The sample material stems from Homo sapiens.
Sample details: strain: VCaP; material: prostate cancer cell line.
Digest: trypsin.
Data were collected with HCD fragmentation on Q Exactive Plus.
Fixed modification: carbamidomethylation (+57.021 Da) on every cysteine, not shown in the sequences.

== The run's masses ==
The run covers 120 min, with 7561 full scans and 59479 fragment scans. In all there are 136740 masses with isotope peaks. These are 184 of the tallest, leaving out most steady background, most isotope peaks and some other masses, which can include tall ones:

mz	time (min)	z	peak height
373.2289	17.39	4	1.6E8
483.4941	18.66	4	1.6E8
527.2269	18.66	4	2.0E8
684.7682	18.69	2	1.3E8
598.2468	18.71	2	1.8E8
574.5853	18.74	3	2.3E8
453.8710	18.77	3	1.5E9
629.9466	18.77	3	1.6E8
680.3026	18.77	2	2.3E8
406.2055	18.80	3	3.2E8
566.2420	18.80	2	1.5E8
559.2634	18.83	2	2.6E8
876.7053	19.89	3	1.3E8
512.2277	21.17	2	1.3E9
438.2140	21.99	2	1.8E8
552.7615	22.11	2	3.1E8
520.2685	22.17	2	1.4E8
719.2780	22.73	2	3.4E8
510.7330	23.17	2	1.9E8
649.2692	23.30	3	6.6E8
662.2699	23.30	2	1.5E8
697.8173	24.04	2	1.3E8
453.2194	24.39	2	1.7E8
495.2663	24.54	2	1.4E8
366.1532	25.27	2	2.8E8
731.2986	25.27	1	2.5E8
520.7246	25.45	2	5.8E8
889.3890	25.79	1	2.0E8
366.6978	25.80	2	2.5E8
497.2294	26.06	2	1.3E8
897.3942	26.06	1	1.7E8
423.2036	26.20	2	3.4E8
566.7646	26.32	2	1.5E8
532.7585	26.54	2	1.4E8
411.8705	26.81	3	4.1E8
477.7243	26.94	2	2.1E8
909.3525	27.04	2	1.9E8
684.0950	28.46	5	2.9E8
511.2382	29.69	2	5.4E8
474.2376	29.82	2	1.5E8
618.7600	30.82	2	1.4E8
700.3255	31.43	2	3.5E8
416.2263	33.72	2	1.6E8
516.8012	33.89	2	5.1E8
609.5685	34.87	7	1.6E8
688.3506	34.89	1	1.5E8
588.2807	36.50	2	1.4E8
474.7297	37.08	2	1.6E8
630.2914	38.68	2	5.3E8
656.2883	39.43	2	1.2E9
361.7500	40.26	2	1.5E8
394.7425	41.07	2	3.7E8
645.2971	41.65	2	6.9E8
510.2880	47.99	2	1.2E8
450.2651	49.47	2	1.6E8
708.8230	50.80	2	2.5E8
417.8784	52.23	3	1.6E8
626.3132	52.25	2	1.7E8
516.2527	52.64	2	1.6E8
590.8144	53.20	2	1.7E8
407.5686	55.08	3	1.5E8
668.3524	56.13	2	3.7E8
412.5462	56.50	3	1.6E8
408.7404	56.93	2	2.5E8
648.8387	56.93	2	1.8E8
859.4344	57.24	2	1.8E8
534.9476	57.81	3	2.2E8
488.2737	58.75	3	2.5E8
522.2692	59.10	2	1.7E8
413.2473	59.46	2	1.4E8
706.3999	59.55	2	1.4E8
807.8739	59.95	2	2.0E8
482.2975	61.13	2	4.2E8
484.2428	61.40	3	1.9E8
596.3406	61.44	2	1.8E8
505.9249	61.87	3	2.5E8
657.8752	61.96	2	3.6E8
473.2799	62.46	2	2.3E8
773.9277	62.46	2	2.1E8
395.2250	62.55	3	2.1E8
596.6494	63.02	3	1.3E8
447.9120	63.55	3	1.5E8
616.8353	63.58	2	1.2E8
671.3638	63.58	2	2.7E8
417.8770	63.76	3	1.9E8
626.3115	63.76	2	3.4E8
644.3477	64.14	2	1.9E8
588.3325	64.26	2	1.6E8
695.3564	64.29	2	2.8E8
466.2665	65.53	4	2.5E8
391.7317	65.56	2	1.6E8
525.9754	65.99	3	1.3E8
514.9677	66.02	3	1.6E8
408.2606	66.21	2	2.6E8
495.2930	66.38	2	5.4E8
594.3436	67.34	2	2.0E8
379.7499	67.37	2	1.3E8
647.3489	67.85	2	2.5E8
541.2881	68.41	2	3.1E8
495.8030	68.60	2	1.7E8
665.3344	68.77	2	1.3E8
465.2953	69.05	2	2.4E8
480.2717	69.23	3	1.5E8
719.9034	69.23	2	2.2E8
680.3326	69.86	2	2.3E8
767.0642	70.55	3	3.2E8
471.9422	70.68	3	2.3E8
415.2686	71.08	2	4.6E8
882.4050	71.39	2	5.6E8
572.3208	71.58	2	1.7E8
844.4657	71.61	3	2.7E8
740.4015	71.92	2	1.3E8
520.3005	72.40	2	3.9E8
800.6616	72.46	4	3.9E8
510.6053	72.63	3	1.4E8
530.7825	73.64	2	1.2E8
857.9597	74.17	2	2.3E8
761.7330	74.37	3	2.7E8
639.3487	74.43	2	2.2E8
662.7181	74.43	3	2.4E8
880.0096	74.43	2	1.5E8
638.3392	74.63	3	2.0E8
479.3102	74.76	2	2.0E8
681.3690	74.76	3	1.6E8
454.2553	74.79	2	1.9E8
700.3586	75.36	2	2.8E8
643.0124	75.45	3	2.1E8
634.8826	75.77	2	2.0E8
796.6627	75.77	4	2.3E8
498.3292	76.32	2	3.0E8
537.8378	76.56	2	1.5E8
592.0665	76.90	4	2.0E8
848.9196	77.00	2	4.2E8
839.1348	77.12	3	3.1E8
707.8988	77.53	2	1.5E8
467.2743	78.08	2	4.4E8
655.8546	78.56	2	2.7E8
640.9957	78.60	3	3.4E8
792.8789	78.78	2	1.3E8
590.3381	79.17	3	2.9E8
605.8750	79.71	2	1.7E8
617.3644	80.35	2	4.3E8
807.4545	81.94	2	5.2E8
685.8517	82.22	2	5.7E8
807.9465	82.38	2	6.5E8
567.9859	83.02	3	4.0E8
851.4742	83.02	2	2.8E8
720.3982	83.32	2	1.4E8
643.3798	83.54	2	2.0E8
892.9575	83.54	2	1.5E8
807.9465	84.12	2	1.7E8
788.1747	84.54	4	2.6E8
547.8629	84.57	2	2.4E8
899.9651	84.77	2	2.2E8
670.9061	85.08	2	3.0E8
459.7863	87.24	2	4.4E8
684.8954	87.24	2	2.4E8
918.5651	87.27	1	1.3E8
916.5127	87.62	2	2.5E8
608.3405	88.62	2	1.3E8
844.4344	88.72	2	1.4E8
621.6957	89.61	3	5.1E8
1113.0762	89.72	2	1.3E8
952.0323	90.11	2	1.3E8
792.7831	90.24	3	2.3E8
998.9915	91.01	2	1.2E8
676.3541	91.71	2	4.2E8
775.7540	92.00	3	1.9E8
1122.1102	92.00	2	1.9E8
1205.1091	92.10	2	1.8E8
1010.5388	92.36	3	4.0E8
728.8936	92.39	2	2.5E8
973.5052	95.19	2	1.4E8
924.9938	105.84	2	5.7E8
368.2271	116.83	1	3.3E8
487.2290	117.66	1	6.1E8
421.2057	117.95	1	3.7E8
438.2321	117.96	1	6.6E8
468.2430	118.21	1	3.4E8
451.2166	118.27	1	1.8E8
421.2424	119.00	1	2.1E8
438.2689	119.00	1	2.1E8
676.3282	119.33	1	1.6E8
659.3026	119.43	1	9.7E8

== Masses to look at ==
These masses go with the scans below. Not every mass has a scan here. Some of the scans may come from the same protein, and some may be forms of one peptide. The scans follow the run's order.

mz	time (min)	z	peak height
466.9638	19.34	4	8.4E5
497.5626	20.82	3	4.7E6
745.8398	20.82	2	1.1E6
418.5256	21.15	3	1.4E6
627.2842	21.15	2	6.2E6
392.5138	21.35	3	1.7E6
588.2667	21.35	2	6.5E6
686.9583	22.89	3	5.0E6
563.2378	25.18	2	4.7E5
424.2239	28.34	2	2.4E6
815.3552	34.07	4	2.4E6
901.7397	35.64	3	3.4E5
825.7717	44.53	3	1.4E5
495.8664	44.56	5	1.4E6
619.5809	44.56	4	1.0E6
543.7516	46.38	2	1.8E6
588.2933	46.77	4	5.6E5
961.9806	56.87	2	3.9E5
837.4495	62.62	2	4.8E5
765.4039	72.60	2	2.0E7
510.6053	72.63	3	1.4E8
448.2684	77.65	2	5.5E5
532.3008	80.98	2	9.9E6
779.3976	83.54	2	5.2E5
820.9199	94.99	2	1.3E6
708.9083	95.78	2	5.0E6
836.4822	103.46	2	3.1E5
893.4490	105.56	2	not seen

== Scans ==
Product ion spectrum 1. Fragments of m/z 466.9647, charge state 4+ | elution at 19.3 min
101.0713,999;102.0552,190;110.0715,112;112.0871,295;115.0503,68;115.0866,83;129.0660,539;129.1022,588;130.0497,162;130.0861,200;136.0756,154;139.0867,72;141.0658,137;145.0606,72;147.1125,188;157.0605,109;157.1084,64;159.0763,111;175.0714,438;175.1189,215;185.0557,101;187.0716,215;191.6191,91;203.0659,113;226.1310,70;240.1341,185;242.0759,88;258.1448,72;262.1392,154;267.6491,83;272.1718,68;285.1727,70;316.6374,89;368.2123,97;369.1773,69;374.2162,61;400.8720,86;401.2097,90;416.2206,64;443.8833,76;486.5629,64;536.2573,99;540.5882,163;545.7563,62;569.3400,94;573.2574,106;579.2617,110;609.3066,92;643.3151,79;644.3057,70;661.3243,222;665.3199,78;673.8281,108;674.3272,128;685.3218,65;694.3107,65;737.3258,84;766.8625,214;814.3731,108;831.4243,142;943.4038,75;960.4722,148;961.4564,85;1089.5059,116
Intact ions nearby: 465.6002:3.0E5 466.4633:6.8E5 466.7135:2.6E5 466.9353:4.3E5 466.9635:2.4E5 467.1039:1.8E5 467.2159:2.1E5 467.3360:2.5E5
Peak labels:
101.0713	a2
102.0552	imm(E)
112.0871	imm(R-NH3)
129.0660	b2
129.1022	y1-H2O
130.0861	y1-NH3
147.1125	y1
262.1392	y2
416.2206	y7++
536.2573	y9-H2O++
540.5882	y14+++
609.3066	y10++
643.3151	y5-H2O
644.3057	y5-NH3
661.3243	y5
665.3199	y11-NH3++
673.8281	y11++
674.3272	y11++ isotope
766.8625	y13++
831.4243	y7
960.4722	y8
1089.5059	y9
Likeliest peptide: GADSGEEKEEGINREDK picked at isotope +2 - 0.99
Source protein: Protein PBDC1 (PBDC1, Q9BVG4)

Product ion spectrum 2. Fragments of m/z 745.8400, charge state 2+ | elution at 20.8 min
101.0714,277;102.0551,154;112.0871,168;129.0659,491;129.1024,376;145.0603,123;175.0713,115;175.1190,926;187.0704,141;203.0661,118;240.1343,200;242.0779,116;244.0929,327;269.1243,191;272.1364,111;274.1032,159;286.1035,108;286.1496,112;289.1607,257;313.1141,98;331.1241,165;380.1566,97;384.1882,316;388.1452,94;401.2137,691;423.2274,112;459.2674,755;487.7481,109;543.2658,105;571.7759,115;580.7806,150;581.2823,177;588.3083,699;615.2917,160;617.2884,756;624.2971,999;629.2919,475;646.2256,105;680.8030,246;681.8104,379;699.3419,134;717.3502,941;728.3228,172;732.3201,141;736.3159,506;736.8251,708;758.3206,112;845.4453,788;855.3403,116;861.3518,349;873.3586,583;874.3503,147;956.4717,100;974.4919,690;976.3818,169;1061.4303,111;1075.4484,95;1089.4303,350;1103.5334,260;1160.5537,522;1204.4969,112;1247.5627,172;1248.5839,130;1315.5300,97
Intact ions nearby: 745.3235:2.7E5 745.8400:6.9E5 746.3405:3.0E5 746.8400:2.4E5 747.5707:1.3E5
Peak labels:
101.0714	a2
102.0551	imm(E)
112.0871	imm(R-NH3)
129.0659	b2
145.0603	internal SG
175.0713	internal DS-CO
175.1190	y1
187.0704	internal AD
203.0661	internal DS
244.0929	b3
272.1364	y2-NH3
274.1032	internal ADS
289.1607	y2
313.1141	b4-H2O
331.1241	b4
388.1452	b5
423.2274	y7++
459.2674	y4
487.7481	y8++
543.2658	y9-H2O++
571.7759	y10-H2O++
580.7806	y10++
581.2823	y10++ isotope
588.3083	y5
615.2917	y11-H2O++
624.2971	y11++
646.2256	b7
681.8104	y12++
699.3419	y6-H2O
717.3502	y6
845.4453	y7
956.4717	y8-H2O
974.4919	y8
1089.4303	b11
1103.5334	y9
1160.5537	y10
Likeliest peptide: GADSGEEKEEGINR - 0.99
Source protein: Protein PBDC1 (PBDC1, Q9BVG4)

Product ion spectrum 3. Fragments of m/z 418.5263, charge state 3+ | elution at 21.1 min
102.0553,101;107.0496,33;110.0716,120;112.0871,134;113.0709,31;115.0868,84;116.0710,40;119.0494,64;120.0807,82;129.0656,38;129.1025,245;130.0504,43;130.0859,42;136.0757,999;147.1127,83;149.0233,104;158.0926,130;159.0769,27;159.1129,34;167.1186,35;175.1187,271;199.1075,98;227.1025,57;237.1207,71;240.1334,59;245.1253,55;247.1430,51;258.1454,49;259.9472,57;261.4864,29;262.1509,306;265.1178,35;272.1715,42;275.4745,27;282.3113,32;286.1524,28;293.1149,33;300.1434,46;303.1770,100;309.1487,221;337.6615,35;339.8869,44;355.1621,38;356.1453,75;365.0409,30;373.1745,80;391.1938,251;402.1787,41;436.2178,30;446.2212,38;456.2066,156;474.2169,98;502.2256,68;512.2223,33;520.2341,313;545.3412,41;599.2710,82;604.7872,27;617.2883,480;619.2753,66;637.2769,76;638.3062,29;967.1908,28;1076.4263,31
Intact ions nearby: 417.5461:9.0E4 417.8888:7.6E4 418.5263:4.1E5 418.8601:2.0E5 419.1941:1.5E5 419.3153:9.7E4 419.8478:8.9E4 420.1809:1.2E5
Peak labels:
102.0553	imm(E)
112.0871	imm(R-NH3)
136.0757	imm(Y)
158.0926	y1-NH3
175.1187	y1
199.1075	internal PE-CO
227.1025	internal PE
240.1334	b2-H2O
245.1253	y2-NH3
258.1454	b2
262.1509	y2
265.1178	internal TY
300.1434	y5-H2O++
309.1487	y5++
355.1621	b3-H2O
356.1453	b3-NH3
373.1745	b3
391.1938	y3
446.2212	a4
456.2066	b4-H2O
474.2169	b4
502.2256	y4-H2O
520.2341	y4
599.2710	y5-H2O
617.2883	y5
619.2753	b5-H2O
637.2769	b5
Likeliest peptide: KEDTYPEESR - 0.99
Source protein: Zinc finger CCCH domain-containing protein 13 (ZC3H13, Q5T200)

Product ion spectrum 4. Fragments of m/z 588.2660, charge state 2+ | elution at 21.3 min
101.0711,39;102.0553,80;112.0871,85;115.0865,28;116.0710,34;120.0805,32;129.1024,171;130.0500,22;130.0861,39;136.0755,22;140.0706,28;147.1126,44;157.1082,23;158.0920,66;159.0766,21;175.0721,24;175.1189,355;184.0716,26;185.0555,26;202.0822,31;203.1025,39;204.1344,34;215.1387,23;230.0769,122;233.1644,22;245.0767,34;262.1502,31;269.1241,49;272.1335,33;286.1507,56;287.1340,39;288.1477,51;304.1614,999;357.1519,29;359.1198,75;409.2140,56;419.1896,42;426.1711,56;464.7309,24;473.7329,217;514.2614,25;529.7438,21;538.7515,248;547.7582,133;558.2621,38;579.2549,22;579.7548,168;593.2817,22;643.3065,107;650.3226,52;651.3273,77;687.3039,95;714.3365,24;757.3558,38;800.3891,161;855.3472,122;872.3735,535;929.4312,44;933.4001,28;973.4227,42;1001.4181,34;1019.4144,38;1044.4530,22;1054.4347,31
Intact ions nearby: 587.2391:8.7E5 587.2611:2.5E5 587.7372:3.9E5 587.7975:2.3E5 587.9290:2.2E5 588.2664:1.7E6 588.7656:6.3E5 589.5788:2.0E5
Peak labels:
102.0553	imm(E)
112.0871	imm(R-NH3)
157.1082	y1-H2O
158.0920	y1-NH3
175.1189	y1
202.0822	a2
230.0769	b2
245.0767	internal DE
272.1335	internal RD
286.1507	y2-H2O
287.1340	y2-NH3
288.1477	y4++
304.1614	y2
359.1198	b3
409.2140	y6++
419.1896	y3
464.7309	y7-H2O++
473.7329	y7++
514.2614	internal LERD
558.2621	y4-NH3
579.7548	precursor-NH3++
687.3039	y5-NH3
800.3891	y6-NH3
855.3472	b7-NH3
872.3735	b7
929.4312	y7-NH3
973.4227	a8
1001.4181	b8
1044.4530	y8-NH3
Likeliest peptide: NDELERDER - 0.99
Source protein: Zinc finger CCCH domain-containing protein 13 (ZC3H13, Q5T200)

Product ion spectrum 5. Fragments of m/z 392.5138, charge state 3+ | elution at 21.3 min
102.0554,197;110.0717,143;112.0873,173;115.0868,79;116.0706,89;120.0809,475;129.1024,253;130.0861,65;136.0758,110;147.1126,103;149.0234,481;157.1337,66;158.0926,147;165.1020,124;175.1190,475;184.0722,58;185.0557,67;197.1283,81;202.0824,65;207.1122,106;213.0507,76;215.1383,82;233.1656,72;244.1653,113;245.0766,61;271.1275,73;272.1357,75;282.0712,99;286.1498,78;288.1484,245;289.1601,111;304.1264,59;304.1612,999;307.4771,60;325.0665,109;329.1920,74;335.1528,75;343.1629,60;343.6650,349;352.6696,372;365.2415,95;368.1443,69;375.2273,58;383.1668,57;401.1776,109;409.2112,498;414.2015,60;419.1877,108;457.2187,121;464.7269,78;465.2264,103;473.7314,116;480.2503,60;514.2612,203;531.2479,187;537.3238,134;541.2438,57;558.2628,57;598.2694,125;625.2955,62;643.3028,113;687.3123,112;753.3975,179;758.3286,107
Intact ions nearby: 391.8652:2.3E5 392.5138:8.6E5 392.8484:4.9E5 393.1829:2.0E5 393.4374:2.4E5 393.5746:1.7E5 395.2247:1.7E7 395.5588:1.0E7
Same neutral mass as scan 4, at another charge and at about the same time. Shared peaks include that scan's y1, y2, y3, y4++, y6++ and y7++.
Peak labels:
102.0554	imm(E)
112.0873	imm(R-NH3)
158.0926	y1-NH3
175.1190	y1
202.0824	a2
213.0507	b2-NH3
245.0766	internal DE
272.1357	internal RD
286.1498	y2-H2O
288.1484	y4++
304.1612	y2
343.6650	y5-H2O++
352.6696	y5++
401.1776	y3-H2O
409.2112	y6++
419.1877	y3
464.7269	y7-H2O++
473.7314	y7++
514.2612	internal LERD
531.2479	y8++
558.2628	y4-NH3
Likeliest peptide: NDELERDER - 0.99
Source protein: Zinc finger CCCH domain-containing protein 13 (ZC3H13, Q5T200)

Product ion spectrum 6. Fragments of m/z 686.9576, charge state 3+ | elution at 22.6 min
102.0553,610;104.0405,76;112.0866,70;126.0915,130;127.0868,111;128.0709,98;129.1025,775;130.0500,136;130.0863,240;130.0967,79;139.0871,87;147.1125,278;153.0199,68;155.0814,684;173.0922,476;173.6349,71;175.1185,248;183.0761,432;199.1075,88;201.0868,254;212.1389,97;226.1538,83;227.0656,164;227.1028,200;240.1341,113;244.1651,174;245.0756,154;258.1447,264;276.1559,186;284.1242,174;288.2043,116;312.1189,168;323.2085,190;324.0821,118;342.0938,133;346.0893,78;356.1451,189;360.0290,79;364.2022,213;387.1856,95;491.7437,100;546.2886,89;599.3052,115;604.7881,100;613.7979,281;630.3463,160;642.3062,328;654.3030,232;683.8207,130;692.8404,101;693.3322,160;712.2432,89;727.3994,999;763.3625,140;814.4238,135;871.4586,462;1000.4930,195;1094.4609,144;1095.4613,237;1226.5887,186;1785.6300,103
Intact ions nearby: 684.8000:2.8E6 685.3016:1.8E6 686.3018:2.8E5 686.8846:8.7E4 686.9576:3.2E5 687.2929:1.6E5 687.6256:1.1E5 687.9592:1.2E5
Peak labels:
102.0553	a1
127.0868	internal GP-CO
129.1025	y1-H2O
130.0863	y1-NH3
147.1125	y1
155.0814	internal GP
173.0922	a2
183.0761	b2-H2O
199.1075	internal PE-CO
201.0868	b2
226.1538	internal PK
227.0656	internal ED-H2O
227.1028	internal PE
245.0756	internal ED
258.1447	y2-H2O
276.1559	y2
284.1242	internal GPE
312.1189	b3-H2O
323.2085	internal PPK
346.0893	internal DDD
356.1451	internal PEE
364.2022	y6++
387.1856	y3-H2O
491.7437	y9-H2O++
604.7881	y11-H2O++
613.7979	y11++
630.3463	y5
642.3062	y12++
683.8207	y13-H2O++
692.8404	y13++
727.3994	y6
814.4238	y7
871.4586	y8
1000.4930	y9
1226.5887	y11
Likeliest peptide: EAEDDDTGPEEGSPPKEEK - 0.99
Source protein: Trans-Golgi network integral membrane protein 2 (TGOLN2, O43493)

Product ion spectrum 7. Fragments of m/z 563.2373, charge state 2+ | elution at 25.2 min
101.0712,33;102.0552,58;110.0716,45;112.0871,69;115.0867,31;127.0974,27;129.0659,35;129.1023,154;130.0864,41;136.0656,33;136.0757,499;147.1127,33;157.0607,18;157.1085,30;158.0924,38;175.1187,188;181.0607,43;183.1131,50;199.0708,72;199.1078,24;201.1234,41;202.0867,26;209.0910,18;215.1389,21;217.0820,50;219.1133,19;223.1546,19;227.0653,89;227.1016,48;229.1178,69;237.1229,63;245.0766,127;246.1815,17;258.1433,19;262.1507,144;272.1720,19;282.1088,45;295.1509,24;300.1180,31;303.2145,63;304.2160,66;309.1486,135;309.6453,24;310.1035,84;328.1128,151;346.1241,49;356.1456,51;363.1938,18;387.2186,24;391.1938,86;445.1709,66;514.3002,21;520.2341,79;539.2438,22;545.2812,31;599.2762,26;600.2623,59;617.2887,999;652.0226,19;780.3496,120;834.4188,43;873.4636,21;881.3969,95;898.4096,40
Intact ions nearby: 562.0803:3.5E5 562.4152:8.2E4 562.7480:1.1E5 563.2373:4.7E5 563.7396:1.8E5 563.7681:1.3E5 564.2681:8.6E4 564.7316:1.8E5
Against scan 3, the neutral mass is about 128.10 Da lighter. Shared peaks include scan 3's y1, y2, y3, y4, y5 and y5++. Moved by the same mass: scan 3's b3 to 245.0766 (b2 here), b4 to 346.1241 (b3 here).
Peak labels:
102.0552	a1
112.0871	imm(R-NH3)
136.0757	imm(Y)
157.1085	y1-H2O
158.0924	y1-NH3
175.1187	y1
199.1078	internal PE-CO
209.0910	internal PE-H2O
217.0820	a2
227.0653	b2-H2O
227.1016	internal PE
245.0766	b2
262.1507	y2
309.1486	y5++
328.1128	b3-H2O
346.1241	b3
356.1456	internal PEE
391.1938	y3
520.2341	y4
599.2762	y5-H2O
600.2623	y5-NH3
617.2887	y5
780.3496	y6
881.3969	y7
Likeliest peptide: EDTYPEESR - 0.99
Source protein: Zinc finger CCCH domain-containing protein 13 (ZC3H13, Q5T200)

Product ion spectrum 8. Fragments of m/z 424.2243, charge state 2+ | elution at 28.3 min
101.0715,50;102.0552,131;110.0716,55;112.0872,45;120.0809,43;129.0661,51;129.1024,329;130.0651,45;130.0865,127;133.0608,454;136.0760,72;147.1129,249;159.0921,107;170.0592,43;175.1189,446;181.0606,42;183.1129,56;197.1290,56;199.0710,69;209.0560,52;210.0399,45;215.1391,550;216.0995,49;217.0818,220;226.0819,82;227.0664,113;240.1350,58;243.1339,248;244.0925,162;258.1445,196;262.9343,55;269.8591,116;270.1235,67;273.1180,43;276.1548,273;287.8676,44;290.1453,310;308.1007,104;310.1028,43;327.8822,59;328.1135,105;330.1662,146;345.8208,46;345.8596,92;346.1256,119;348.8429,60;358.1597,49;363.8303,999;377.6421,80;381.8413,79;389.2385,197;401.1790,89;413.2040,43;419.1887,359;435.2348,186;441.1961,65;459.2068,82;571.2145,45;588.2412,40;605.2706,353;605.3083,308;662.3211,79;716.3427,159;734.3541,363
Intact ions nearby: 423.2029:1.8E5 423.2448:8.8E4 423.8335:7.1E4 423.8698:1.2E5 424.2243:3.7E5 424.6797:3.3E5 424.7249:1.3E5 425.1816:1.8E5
Peak labels:
102.0552	imm(E)
129.1024	y1-H2O
130.0865	y1-NH3
147.1129	y1
215.1391	a2
243.1339	b2
258.1445	y2-H2O
276.1548	y2
328.1135	internal ESE-H2O
330.1662	b3
346.1256	internal ESE
389.2385	y3
441.1961	b4-H2O
459.2068	b4
605.3083	y5
716.3427	y6-H2O
734.3541	y6
Likeliest peptide: IESELEK - 0.95
Source protein: IQ motif and SEC7 domain-containing protein 1 (IQSEC1, Q6DN90) (or a close relative)

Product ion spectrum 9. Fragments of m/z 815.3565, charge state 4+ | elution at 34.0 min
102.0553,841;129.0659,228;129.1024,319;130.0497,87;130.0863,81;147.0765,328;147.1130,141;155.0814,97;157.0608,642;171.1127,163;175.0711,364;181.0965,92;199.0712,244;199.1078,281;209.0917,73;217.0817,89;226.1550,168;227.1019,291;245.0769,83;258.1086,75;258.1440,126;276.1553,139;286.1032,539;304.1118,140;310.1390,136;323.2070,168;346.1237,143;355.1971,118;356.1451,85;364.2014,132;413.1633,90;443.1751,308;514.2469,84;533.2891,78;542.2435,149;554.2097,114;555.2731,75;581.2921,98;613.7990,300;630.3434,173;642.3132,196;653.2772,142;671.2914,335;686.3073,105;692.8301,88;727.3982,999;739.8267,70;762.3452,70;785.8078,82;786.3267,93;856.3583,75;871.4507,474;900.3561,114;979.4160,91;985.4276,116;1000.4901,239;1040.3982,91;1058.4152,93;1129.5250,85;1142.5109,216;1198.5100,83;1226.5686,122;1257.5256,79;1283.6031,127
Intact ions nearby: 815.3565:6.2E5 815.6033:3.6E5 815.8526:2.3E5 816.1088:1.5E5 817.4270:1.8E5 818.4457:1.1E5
Peak labels:
102.0553	imm(E)
129.1024	y1-H2O
130.0863	y1-NH3
147.0765	a2
147.1130	y1
155.0814	internal GP
157.0608	b2-H2O
171.1127	internal PT-CO
175.0711	b2
181.0965	internal PT-H2O
199.0712	internal SE-H2O
199.1078	internal PT
209.0917	internal EP-H2O
217.0817	internal SE
226.1550	internal PK
227.1019	internal EP
245.0769	internal ED
258.1440	y2-H2O
276.1553	y2
286.1032	b3-H2O
304.1118	b3
323.2070	internal PPK
346.1237	internal TED
355.1971	y6-H2O++
356.1451	internal PEE
364.2014	y6++
413.1633	internal GPEE
443.1751	internal PTED
533.2891	y4
542.2435	internal PTEDV
555.2731	internal PKEAE
581.2921	internal PPKEE
613.7990	y11++
630.3434	y5
642.3132	y12++
692.8301	y13++
727.3982	y6
856.3583	y16-H2O++
871.4507	y8
985.4276	y27+++
1000.4901	y9
1129.5250	y10
1142.5109	y21++
1198.5100	y22-NH3++
1226.5686	y11
1283.6031	y12
Likeliest peptide: SSEPTEDVEPKEAEDDDTGPEEGSPPKEEK picked at isotope +1 - 0.90
Source protein: Trans-Golgi network integral membrane protein 2 (TGOLN2, O43493)

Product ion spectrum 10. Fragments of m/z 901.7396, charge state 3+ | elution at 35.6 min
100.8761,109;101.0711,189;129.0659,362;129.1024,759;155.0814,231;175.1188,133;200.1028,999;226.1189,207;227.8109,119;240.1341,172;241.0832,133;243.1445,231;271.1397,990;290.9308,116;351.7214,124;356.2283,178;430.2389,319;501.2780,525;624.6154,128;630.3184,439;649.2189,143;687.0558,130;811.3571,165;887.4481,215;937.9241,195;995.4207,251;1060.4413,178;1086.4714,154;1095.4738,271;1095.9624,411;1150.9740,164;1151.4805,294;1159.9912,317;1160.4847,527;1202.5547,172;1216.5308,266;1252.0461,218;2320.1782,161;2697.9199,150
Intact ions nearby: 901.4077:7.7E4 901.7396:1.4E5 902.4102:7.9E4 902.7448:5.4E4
Peak labels:
101.0711	a2
129.0659	b2
175.1188	y1
200.1028	b3
243.1445	a4
271.1397	b4
430.2389	y4
501.2780	y5
630.3184	y6
887.4481	y8
937.9241	y16++
995.4207	y17++
1086.4714	y19-H2O++
1095.4738	y19++
1150.9740	y20-H2O++
1151.4805	y20-NH3++
1159.9912	y20++
1160.4847	y20++ isotope
1202.5547	y11
1216.5308	y21++
1252.0461	y22++
Likeliest peptide: GAAAIEAEDREEEEGEEEKEAPTGR picked at isotope +1 - 0.99
Source protein: Piezo-type mechanosensitive ion channel component 1 (PIEZO1, Q92508)

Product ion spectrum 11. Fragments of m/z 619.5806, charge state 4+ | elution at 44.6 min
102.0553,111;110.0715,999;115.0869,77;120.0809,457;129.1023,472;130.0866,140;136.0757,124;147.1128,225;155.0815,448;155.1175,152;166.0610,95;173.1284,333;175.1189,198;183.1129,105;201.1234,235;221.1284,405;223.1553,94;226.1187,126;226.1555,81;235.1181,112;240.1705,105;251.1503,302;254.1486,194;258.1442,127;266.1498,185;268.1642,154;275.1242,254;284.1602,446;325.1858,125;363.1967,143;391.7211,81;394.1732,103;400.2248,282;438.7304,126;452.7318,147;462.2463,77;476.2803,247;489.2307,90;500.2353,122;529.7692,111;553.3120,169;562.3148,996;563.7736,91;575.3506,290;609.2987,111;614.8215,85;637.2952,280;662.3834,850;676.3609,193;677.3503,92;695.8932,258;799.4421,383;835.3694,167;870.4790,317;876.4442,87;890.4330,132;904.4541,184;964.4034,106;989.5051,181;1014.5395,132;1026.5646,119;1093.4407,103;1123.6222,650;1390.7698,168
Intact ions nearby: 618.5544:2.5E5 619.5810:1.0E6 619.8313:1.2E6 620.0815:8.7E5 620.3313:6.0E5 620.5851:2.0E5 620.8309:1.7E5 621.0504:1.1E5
Peak labels:
110.0715	imm(H)
120.0809	imm(F)
155.0815	internal PG
173.1284	a2
175.1189	y1
183.1129	b2-H2O
201.1234	b2
226.1187	internal PQ
235.1181	internal HP
254.1486	internal PGV
268.1642	internal PGI
275.1242	internal HH
284.1602	b3-H2O
325.1858	internal GIPG
363.1967	y3
400.2248	y7++
462.2463	internal PGVAH
476.2803	y4
500.2353	internal PQHH
553.3120	y11-H2O++
562.3148	y11++
575.3506	y5
637.2952	internal PQHHH
662.3834	y6
676.3609	y19+++
695.8932	y14++
799.4421	y7
870.4790	y8
1026.5646	y10
1123.6222	y11
1390.7698	y14
Likeliest peptide: LSTFPQHHHPGIPGVAHSVISTR - 0.99
Source protein: Nuclear factor 1 B-type (NFIB, O00712)

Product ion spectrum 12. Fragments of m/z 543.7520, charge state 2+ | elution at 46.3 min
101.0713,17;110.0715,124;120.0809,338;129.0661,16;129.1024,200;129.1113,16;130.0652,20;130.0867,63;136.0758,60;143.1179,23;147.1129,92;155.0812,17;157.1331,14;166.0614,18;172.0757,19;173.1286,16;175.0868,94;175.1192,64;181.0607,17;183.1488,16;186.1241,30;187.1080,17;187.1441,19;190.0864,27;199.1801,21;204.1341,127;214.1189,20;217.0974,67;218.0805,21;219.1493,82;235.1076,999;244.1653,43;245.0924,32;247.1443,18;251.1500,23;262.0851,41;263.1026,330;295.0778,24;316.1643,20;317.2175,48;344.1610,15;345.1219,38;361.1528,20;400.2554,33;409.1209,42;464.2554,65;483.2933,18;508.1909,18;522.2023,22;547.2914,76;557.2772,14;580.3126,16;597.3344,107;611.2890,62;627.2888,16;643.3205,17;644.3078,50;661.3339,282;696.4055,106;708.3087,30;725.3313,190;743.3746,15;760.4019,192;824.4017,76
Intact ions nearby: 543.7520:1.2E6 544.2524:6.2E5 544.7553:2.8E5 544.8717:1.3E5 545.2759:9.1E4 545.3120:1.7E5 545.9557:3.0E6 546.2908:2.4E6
Peak labels:
120.0809	imm(F)
129.1024	y1-H2O
130.0867	y1-NH3
147.1129	y1
186.1241	y2-H2O
187.1080	y2-NH3
204.1341	y2
214.1189	internal VN
219.1493	internal FV-CO
235.1076	a2
245.0924	b2-H2O
247.1443	internal FV
262.0851	internal NM[Oxidation]
263.1026	b2
295.0778	internal M[Oxidation]M[Oxidation]
317.2175	y3
344.1610	b3-H2O
361.1528	internal VNM[Oxidation]
400.2554	y4-CH4SO
409.1209	internal NM[Oxidation]M[Oxidation]
464.2554	y4
508.1909	internal VNM[Oxidation]M[Oxidation]
522.2023	internal NM[Oxidation]M[Oxidation]L
547.2914	y5-CH4SO
611.2890	y5
661.3339	y6-CH4SO
708.3087	y6-NH3
725.3313	y6
760.4019	y7-CH4SO
824.4017	y7
Likeliest peptide: DFVNM[Oxidation]M[Oxidation]LGK - 0.99
Source protein: Allograft inflammatory factor 1-like (AIF1L, Q9BQI0)

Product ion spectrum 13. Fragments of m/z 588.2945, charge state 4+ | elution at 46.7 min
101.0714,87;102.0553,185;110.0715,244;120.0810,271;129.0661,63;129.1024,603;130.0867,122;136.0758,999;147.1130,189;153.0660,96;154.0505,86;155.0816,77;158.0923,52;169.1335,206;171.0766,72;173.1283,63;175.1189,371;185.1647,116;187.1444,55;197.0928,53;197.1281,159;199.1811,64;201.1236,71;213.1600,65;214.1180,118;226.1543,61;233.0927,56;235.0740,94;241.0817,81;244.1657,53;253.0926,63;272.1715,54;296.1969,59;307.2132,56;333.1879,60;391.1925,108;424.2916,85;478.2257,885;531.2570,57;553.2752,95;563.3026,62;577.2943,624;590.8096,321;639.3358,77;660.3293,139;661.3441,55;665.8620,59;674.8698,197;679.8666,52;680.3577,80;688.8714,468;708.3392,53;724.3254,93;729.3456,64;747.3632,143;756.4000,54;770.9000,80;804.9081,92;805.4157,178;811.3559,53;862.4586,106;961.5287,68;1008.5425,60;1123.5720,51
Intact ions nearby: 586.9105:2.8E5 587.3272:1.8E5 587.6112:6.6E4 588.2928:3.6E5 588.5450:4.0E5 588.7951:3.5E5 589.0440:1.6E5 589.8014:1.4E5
Peak labels:
101.0714	imm(Q)
110.0715	imm(H)
120.0810	imm(F)
136.0758	imm(Y)
155.0816	internal GP
158.0923	y1-NH3
169.1335	internal PV-CO
173.1283	internal VT-CO
175.1189	y1
197.1281	internal PV
201.1236	internal VT
226.1543	b2
235.0740	internal SM[Oxidation]
253.0926	internal HD
296.1969	internal PVV
307.2132	b3-H2O
391.1925	y3
424.2916	b4
478.2257	y4
577.2943	y5
590.8096	b11++
639.3358	b12++
660.3293	y6-CH4SO
679.8666	b13-H2O++
680.3577	b13-NH3++
688.8714	b13++
724.3254	y6
747.3632	y7-CH4SO
804.9081	b15-H2O++
805.4157	b15-H2O++ isotope
811.3559	y7
Likeliest peptide: KPVVTFQAHDGPVYSM[Oxidation]VSTDR - 0.99
Source protein: THO complex subunit 6 (THOC6, Q86W42)

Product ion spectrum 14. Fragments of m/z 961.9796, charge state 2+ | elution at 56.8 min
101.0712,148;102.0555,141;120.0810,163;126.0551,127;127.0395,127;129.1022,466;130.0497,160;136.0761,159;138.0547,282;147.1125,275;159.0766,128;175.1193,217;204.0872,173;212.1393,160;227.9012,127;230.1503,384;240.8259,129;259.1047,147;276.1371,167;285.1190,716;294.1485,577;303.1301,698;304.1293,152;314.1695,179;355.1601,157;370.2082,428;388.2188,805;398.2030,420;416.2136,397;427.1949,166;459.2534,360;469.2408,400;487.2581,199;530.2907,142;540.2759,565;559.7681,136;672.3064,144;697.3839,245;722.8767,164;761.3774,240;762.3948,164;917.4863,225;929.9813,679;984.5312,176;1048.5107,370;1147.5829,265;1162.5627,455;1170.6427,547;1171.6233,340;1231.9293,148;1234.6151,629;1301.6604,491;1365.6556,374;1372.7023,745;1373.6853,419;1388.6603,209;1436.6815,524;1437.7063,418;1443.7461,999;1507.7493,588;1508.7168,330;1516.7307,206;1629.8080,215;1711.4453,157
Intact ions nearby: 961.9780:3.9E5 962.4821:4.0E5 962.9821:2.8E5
Peak labels:
101.0712	imm(Q)
102.0555	imm(E)
129.1022	y1-H2O
147.1125	y1
159.0766	internal GT
230.1503	y2-CH4SO
276.1371	y2-H2O
285.1190	b4-H2O
294.1485	y2
303.1301	b4
355.1601	internal PEQ
388.2188	a5
398.2030	b5-H2O
416.2136	b5
459.2534	a6
469.2408	b6-H2O
487.2581	b6
540.2759	b7-H2O
697.3839	y6-CH4SO
761.3774	y6
917.4863	y7
929.9813	precursor-CH4SO++
984.5312	y8-CH4SO
1048.5107	y8
1147.5829	y9
1162.5627	b12
1234.6151	y10
1301.6604	y11-CH4SO
1365.6556	y11
1372.7023	y12-CH4SO
1388.6603	b14
1436.6815	y12
1443.7461	y13-CH4SO
1507.7493	y13
1516.7307	b15
1629.8080	b16
Likeliest peptide: SGTGIAAMSVMRPEQIM[Oxidation]K - 0.99
Source protein: V-type proton ATPase 16 kDa proteolipid subunit c (ATP6V0C, P27449)

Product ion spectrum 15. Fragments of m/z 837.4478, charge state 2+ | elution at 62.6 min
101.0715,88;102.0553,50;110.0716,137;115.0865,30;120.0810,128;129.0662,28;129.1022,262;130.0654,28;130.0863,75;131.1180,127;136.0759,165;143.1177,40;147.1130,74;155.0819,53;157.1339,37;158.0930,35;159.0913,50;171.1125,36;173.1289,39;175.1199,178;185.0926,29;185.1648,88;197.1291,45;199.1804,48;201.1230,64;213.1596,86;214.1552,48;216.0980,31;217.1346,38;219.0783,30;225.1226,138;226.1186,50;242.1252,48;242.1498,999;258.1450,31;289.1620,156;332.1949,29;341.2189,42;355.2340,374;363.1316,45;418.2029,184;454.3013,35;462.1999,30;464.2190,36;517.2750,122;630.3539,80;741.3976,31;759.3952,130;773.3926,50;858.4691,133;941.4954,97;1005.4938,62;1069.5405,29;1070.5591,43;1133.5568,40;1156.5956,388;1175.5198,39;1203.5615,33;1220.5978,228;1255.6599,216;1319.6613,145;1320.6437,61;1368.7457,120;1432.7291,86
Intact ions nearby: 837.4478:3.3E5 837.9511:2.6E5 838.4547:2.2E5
Peak labels:
101.0715	imm(Q)
102.0553	imm(E)
158.0930	y1-NH3
175.1199	y1
185.1648	internal IV-CO
213.1596	internal IV
214.1552	a2
216.0980	internal SQ
225.1226	b2-NH3
242.1498	b2
289.1620	y2
341.2189	internal QIV
355.2340	b3
363.1316	internal SQM[Oxidation]
418.2029	y3
454.3013	b4
462.1999	internal VSQM[Oxidation]
517.2750	y4
630.3539	y5
741.3976	y6-H2O
759.3952	y6
858.4691	y7
1005.4938	y8
1133.5568	y9
1156.5956	y10-CH4SO
1203.5615	y10-NH3
1220.5978	y10
1255.6599	y11-CH4SO
1319.6613	y11
1368.7457	y12-CH4SO
1432.7291	y12
Likeliest peptide: IQIVSQM[Oxidation]VELVENR - 0.99
Source protein: Inhibitor of growth protein 1 (ING1, Q9UK53)

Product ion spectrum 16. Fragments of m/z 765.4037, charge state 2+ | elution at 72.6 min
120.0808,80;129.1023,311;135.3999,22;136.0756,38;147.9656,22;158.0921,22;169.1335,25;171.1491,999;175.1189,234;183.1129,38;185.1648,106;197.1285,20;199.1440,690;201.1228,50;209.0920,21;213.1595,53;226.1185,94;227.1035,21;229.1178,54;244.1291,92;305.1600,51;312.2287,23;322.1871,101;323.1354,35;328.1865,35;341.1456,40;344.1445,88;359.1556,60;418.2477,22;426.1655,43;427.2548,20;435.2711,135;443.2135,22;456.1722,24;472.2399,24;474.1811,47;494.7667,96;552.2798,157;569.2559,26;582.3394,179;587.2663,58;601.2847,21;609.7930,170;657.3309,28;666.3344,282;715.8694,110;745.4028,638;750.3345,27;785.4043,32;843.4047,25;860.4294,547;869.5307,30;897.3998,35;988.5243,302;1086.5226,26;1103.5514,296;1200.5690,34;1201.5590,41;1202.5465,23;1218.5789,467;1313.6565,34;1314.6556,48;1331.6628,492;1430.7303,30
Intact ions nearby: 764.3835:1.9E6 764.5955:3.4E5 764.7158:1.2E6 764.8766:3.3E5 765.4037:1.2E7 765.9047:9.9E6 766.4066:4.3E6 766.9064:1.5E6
Peak labels:
120.0808	imm(F)
136.0756	imm(Y)
158.0921	y1-NH3
171.1491	a2
175.1189	y1
185.1648	internal VL-CO
199.1440	b2
201.1228	internal LD-CO
213.1595	internal VL
229.1178	internal LD
244.1291	internal DK
305.1600	y2-NH3
312.2287	b3
322.1871	y2
328.1865	internal VLD
344.1445	internal LDD
359.1556	internal DDK
418.2477	y3-NH3
426.1655	internal DYF
427.2548	b4
435.2711	y3
443.2135	internal VLDD
472.2399	internal LDDK
474.1811	internal DDKD
494.7667	y7++
552.2798	y8++
582.3394	y4
601.2847	y9-NH3++
609.7930	y9++
657.3309	y10-H2O++
666.3344	y10++
715.8694	y11++
745.4028	y5
785.4043	b7
843.4047	y6-NH3
860.4294	y6
988.5243	y7
1086.5226	y8-NH3
1103.5514	y8
1200.5690	y9-H2O
1201.5590	y9-NH3
1218.5789	y9
1313.6565	y10-H2O
1314.6556	y10-H2O isotope
1331.6628	y10
1430.7303	y11
Likeliest peptide: VVLDDKDYFLFR - 0.99
Source protein: 10 kDa heat shock protein, mitochondrial (HSPE1, P61604)

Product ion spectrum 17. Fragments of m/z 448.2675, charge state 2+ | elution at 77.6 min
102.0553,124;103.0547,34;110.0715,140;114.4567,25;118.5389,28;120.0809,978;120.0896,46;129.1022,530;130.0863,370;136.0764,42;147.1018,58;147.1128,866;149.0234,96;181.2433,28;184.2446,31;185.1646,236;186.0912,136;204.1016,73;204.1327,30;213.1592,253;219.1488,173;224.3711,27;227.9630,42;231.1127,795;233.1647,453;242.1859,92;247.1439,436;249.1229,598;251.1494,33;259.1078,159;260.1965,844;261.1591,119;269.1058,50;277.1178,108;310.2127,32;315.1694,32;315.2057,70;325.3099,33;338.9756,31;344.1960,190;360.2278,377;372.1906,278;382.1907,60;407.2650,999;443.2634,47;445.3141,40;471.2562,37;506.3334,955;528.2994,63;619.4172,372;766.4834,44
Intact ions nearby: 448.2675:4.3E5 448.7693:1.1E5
Peak labels:
102.0553	a1
120.0809	imm(F)
129.1022	y1-H2O
130.0863	y1-NH3
147.1128	y1
185.1646	internal IV-CO
213.1592	internal IV
219.1488	internal VF-CO
233.1647	internal FI-CO
242.1859	y2-H2O
247.1439	internal VF
249.1229	a2
259.1078	b2-H2O
260.1965	y2
261.1591	internal FI
277.1178	b2
310.2127	y5++
360.2278	internal FIV
372.1906	b3-H2O
407.2650	y3
471.2562	b4-H2O
506.3334	y4
619.4172	y5
766.4834	y6
Likeliest peptide: EFIVFLK - 0.99
Source protein: UPF0538 protein C2orf76 (C2orf76, Q3KRA6)

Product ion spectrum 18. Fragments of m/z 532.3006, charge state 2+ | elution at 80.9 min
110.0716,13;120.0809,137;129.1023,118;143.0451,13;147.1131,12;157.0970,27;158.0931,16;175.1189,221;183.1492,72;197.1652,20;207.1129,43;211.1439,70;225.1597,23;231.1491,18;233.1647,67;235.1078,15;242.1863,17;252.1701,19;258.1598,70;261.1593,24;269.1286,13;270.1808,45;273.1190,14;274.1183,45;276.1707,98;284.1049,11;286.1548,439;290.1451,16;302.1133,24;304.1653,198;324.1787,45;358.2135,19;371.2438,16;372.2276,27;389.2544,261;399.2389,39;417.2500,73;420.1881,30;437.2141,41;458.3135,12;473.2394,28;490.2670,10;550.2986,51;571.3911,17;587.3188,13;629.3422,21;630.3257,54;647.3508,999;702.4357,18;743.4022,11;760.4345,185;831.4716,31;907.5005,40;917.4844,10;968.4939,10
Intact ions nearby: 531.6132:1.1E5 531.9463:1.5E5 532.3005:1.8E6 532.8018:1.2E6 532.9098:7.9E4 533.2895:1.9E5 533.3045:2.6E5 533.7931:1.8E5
Peak labels:
120.0809	imm(F)
129.1023	a1
157.0970	b1
158.0931	y1-NH3
175.1189	y1
183.1492	internal LP-CO
211.1439	internal LP
233.1647	internal FL-CO
261.1593	internal FL
273.1190	y2-NH3
276.1707	a2
286.1548	b2-H2O
290.1451	y2
304.1653	b2
324.1787	y5++
358.2135	internal FLP
389.2544	a3
399.2389	b3-H2O
417.2500	b3
420.1881	y3-NH3
437.2141	y3
473.2394	internal PLFD
550.2986	y4
629.3422	y5-H2O
630.3257	y5-NH3
647.3508	y5
743.4022	y6-NH3
760.4345	y6
907.5005	y7
Likeliest peptide: [Formyl]-KFLPLFDR - 0.85 / another sequence or form - 0.15
Source protein: 10 kDa heat shock protein, mitochondrial (HSPE1, P61604)

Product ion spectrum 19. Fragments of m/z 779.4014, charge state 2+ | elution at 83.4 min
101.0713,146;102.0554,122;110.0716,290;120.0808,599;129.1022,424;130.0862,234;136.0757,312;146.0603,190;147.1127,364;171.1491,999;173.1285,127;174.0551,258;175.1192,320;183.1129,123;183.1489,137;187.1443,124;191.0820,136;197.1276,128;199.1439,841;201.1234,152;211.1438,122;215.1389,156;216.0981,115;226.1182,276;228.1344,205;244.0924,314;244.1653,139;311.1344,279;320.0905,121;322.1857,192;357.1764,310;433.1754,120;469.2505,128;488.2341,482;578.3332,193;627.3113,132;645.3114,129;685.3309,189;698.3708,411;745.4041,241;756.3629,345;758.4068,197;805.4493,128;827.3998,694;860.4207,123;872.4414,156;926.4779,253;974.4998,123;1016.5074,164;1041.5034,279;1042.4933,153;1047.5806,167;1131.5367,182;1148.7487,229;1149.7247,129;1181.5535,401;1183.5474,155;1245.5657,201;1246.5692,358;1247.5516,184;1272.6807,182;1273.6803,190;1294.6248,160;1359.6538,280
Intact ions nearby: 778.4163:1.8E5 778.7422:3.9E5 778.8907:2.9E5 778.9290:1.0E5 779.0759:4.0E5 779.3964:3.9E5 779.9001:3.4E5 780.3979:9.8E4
Relative to scan 16, the neutral mass is about 28.00 Da heavier. Shared peaks include that scan's b2, y1, y2, y5 and y6. Shifted by that mass: scan 16's y7 to 1016.5074, y8 to 1131.5367, y9 to 1246.5692, y10 to 1359.6538.
Peak labels:
120.0808	imm(F)
136.0757	imm(Y)
171.1491	a2
175.1192	y1
199.1439	b2
322.1857	y2
698.3708	b6
745.4041	y5
860.4207	y6
1016.5074	y7
1131.5367	y8
1246.5692	y9
1359.6538	y10
Likeliest peptide: VVLDDK[Formyl]DYFLFR - 0.90
Source protein: 10 kDa heat shock protein, mitochondrial (HSPE1, P61604)

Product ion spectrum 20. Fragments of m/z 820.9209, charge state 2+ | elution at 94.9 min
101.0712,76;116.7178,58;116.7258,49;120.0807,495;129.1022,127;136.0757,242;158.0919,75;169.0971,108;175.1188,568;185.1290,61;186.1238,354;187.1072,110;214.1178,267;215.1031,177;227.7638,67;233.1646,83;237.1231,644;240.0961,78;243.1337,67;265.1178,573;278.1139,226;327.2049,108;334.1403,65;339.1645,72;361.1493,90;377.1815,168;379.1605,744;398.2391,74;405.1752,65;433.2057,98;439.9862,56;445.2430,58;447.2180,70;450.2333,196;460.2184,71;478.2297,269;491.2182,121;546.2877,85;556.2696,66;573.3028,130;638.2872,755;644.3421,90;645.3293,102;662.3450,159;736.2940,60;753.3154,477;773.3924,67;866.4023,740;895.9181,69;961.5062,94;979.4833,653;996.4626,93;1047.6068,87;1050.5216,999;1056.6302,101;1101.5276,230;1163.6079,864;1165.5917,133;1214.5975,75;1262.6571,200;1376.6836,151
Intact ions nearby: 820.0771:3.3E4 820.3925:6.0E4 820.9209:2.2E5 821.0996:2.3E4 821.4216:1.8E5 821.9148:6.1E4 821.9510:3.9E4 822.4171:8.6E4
Peak labels:
120.0807	imm(F)
136.0757	imm(Y)
158.0919	y1-NH3
175.1188	y1
185.1290	internal LA
186.1238	internal NV-CO
214.1178	internal NV
237.1231	a2
265.1178	b2
278.1139	internal YN
327.2049	internal NVL
361.1493	b3-H2O
377.1815	y3
379.1605	b3
398.2391	internal NVLA
450.2333	a4
460.2184	b4-H2O
478.2297	b4
491.2182	y4
573.3028	b5-H2O
638.2872	y5
644.3421	b6-H2O
645.3293	b6-NH3
662.3450	b6
736.2940	y6-NH3
753.3154	y6
866.4023	y7
979.4833	y8
1050.5216	y9
1163.6079	y10
Likeliest peptide: TYNVLAILDFNSDR - 0.99
Source protein: Phospholipid-transporting ATPase IC (ATP8B1, O43520)

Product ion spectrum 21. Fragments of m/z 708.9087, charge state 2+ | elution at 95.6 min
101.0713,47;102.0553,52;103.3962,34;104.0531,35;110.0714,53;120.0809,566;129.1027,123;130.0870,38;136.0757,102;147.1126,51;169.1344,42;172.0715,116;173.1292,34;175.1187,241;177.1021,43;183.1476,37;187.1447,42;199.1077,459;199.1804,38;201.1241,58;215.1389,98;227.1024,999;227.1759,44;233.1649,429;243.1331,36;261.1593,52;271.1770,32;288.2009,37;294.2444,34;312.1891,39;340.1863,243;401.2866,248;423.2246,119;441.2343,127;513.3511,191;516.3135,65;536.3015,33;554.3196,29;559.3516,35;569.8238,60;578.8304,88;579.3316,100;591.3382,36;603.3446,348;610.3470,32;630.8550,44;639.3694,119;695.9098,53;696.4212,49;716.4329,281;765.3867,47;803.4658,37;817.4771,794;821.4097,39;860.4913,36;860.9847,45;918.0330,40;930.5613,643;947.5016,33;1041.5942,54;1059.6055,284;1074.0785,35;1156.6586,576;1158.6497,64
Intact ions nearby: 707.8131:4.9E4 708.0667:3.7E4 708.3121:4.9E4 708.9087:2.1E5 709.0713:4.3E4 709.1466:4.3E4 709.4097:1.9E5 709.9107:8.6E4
Peak labels:
102.0553	imm(E)
120.0809	imm(F)
173.1292	internal IS-CO
175.1187	y1
187.1447	internal IT-CO
199.1077	internal PE-CO
199.1804	internal IL-CO
201.1241	internal IS
215.1389	internal IT
227.1024	internal PE
227.1759	internal IL
233.1649	a2
243.1331	internal EI
261.1593	b2
271.1770	y2-NH3
288.2009	y2
340.1863	internal IPE
401.2866	y3
441.2343	internal PEIT
516.3135	y4
554.3196	internal PEITI
569.8238	y10-H2O++
578.8304	y10++
579.3316	y10++ isotope
603.3446	y5
716.4329	y6
817.4771	y7
930.5613	y8
1041.5942	y9-H2O
1059.6055	y9
1156.6586	y10
Likeliest peptide: FIPEITISDILR - 0.99
Source protein: L-2-hydroxyglutarate dehydrogenase, mitochondrial (L2HGDH, Q9H9P8)

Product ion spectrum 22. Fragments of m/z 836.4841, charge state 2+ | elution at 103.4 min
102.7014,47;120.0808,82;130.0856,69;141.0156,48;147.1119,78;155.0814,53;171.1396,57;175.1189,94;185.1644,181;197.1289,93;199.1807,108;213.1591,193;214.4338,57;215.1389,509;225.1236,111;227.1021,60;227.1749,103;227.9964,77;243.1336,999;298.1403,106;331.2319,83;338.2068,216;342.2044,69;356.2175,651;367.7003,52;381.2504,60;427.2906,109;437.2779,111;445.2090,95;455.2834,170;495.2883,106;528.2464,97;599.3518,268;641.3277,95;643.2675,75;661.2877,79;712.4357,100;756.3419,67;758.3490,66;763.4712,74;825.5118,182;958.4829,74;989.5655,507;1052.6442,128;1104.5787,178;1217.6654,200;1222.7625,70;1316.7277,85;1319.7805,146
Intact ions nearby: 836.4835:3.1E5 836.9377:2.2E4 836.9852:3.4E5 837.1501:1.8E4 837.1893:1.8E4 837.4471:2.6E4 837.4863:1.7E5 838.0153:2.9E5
Peak labels:
120.0808	imm(F)
130.0856	y1-NH3
147.1119	y1
185.1644	internal LV-CO
199.1807	internal LL-CO
213.1591	internal LV
215.1389	a2
225.1236	b2-H2O
227.1021	internal PE
227.1749	internal LL
243.1336	b2
298.1403	internal PEA
331.2319	y3
338.2068	b3-H2O
356.2175	b3
427.2906	y4-NH3
437.2779	b4-H2O
445.2090	internal PEAF
455.2834	b4
495.2883	y9++
763.4712	y7
989.5655	y9
1104.5787	y10
1217.6654	y11
1316.7277	y12
Likeliest peptide: ELLVLDPEAFTILAK - 0.99
Source protein: BBSome complex member BBS1 (BBS1, Q8NFJ9)

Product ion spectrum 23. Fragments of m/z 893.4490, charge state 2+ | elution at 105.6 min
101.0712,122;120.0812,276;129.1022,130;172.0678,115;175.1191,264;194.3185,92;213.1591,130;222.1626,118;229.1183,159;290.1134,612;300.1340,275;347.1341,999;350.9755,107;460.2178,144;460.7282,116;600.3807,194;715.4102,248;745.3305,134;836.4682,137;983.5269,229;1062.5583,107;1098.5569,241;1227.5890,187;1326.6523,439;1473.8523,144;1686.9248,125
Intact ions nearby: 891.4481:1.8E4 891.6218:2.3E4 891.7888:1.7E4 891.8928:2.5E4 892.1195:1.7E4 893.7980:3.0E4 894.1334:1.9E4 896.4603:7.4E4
Peak labels:
120.0812	imm(F)
175.1191	y1
213.1591	internal IV
229.1183	internal VE
290.1134	b2
347.1341	b3
460.2178	b4
836.4682	y7
983.5269	y8
1098.5569	y9
1227.5890	y10
1326.6523	y11
Likeliest peptide: [Formyl]-FNGIVEDFNYGTLLR - 0.85 / another sequence or form - 0.15
Source protein: Protein PBDC1 (PBDC1, Q9BVG4)

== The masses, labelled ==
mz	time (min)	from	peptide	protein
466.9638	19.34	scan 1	GADSGEEKEEGINREDK picked at isotope +2	PBDC1
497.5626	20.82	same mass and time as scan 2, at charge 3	GADSGEEKEEGINR	PBDC1
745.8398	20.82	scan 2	GADSGEEKEEGINR	PBDC1
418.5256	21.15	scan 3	KEDTYPEESR	ZC3H13
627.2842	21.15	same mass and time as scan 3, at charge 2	KEDTYPEESR	ZC3H13
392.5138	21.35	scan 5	NDELERDER	ZC3H13
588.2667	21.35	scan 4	NDELERDER	ZC3H13
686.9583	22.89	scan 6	EAEDDDTGPEEGSPPKEEK	TGOLN2
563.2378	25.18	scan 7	EDTYPEESR	ZC3H13
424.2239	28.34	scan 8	IESELEK	IQSEC1 (or a close relative)
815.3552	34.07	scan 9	SSEPTEDVEPKEAEDDDTGPEEGSPPKEEK picked at isotope +1	TGOLN2
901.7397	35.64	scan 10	GAAAIEAEDREEEEGEEEKEAPTGR picked at isotope +1	PIEZO1
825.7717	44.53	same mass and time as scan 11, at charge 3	LSTFPQHHHPGIPGVAHSVISTR	NFIB
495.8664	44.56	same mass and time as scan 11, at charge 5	LSTFPQHHHPGIPGVAHSVISTR	NFIB
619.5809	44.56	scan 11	LSTFPQHHHPGIPGVAHSVISTR	NFIB
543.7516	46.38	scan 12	DFVNM[Oxidation]M[Oxidation]LGK	AIF1L
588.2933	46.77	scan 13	KPVVTFQAHDGPVYSM[Oxidation]VSTDR	THOC6
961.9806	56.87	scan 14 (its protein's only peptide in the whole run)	SGTGIAAMSVMRPEQIM[Oxidation]K	ATP6V0C (rests on one peptide)
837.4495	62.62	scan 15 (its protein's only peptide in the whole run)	IQIVSQM[Oxidation]VELVENR	ING1 (rests on one peptide)
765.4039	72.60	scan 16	VVLDDKDYFLFR	HSPE1
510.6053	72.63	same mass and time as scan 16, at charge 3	VVLDDKDYFLFR	HSPE1
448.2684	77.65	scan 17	EFIVFLK	C2orf76
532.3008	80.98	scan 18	[Formyl]-KFLPLFDR	HSPE1
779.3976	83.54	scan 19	VVLDDK[Formyl]DYFLFR	HSPE1
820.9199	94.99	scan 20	TYNVLAILDFNSDR	ATP8B1
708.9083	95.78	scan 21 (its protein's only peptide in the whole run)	FIPEITISDILR	L2HGDH (rests on one peptide)
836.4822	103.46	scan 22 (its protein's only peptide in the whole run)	ELLVLDPEAFTILAK	BBS1 (rests on one peptide)
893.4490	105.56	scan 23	[Formyl]-FNGIVEDFNYGTLLR	PBDC1

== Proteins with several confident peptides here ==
- Scans 1, 2 and 23: 3 peptides of Protein PBDC1 (PBDC1, Q9BVG4). These scans cover residues 108-122 and 194-210 of its 233 residues.
- Scans 3, 4, 5 and 7: 3 peptides of Zinc finger CCCH domain-containing protein 13 (ZC3H13, Q5T200). These scans cover residues 518-527 and 651-659 of its 1668 residues.
- Scans 6 and 9: 2 peptides of Trans-Golgi network integral membrane protein 2 (TGOLN2, O43493). These scans cover residues 314-343 of its 437 residues.
- Scans 16, 18 and 19: 2 peptides of 10 kDa heat shock protein, mitochondrial (HSPE1, P61604). These scans cover residues 8-15 and 81-92 of its 102 residues.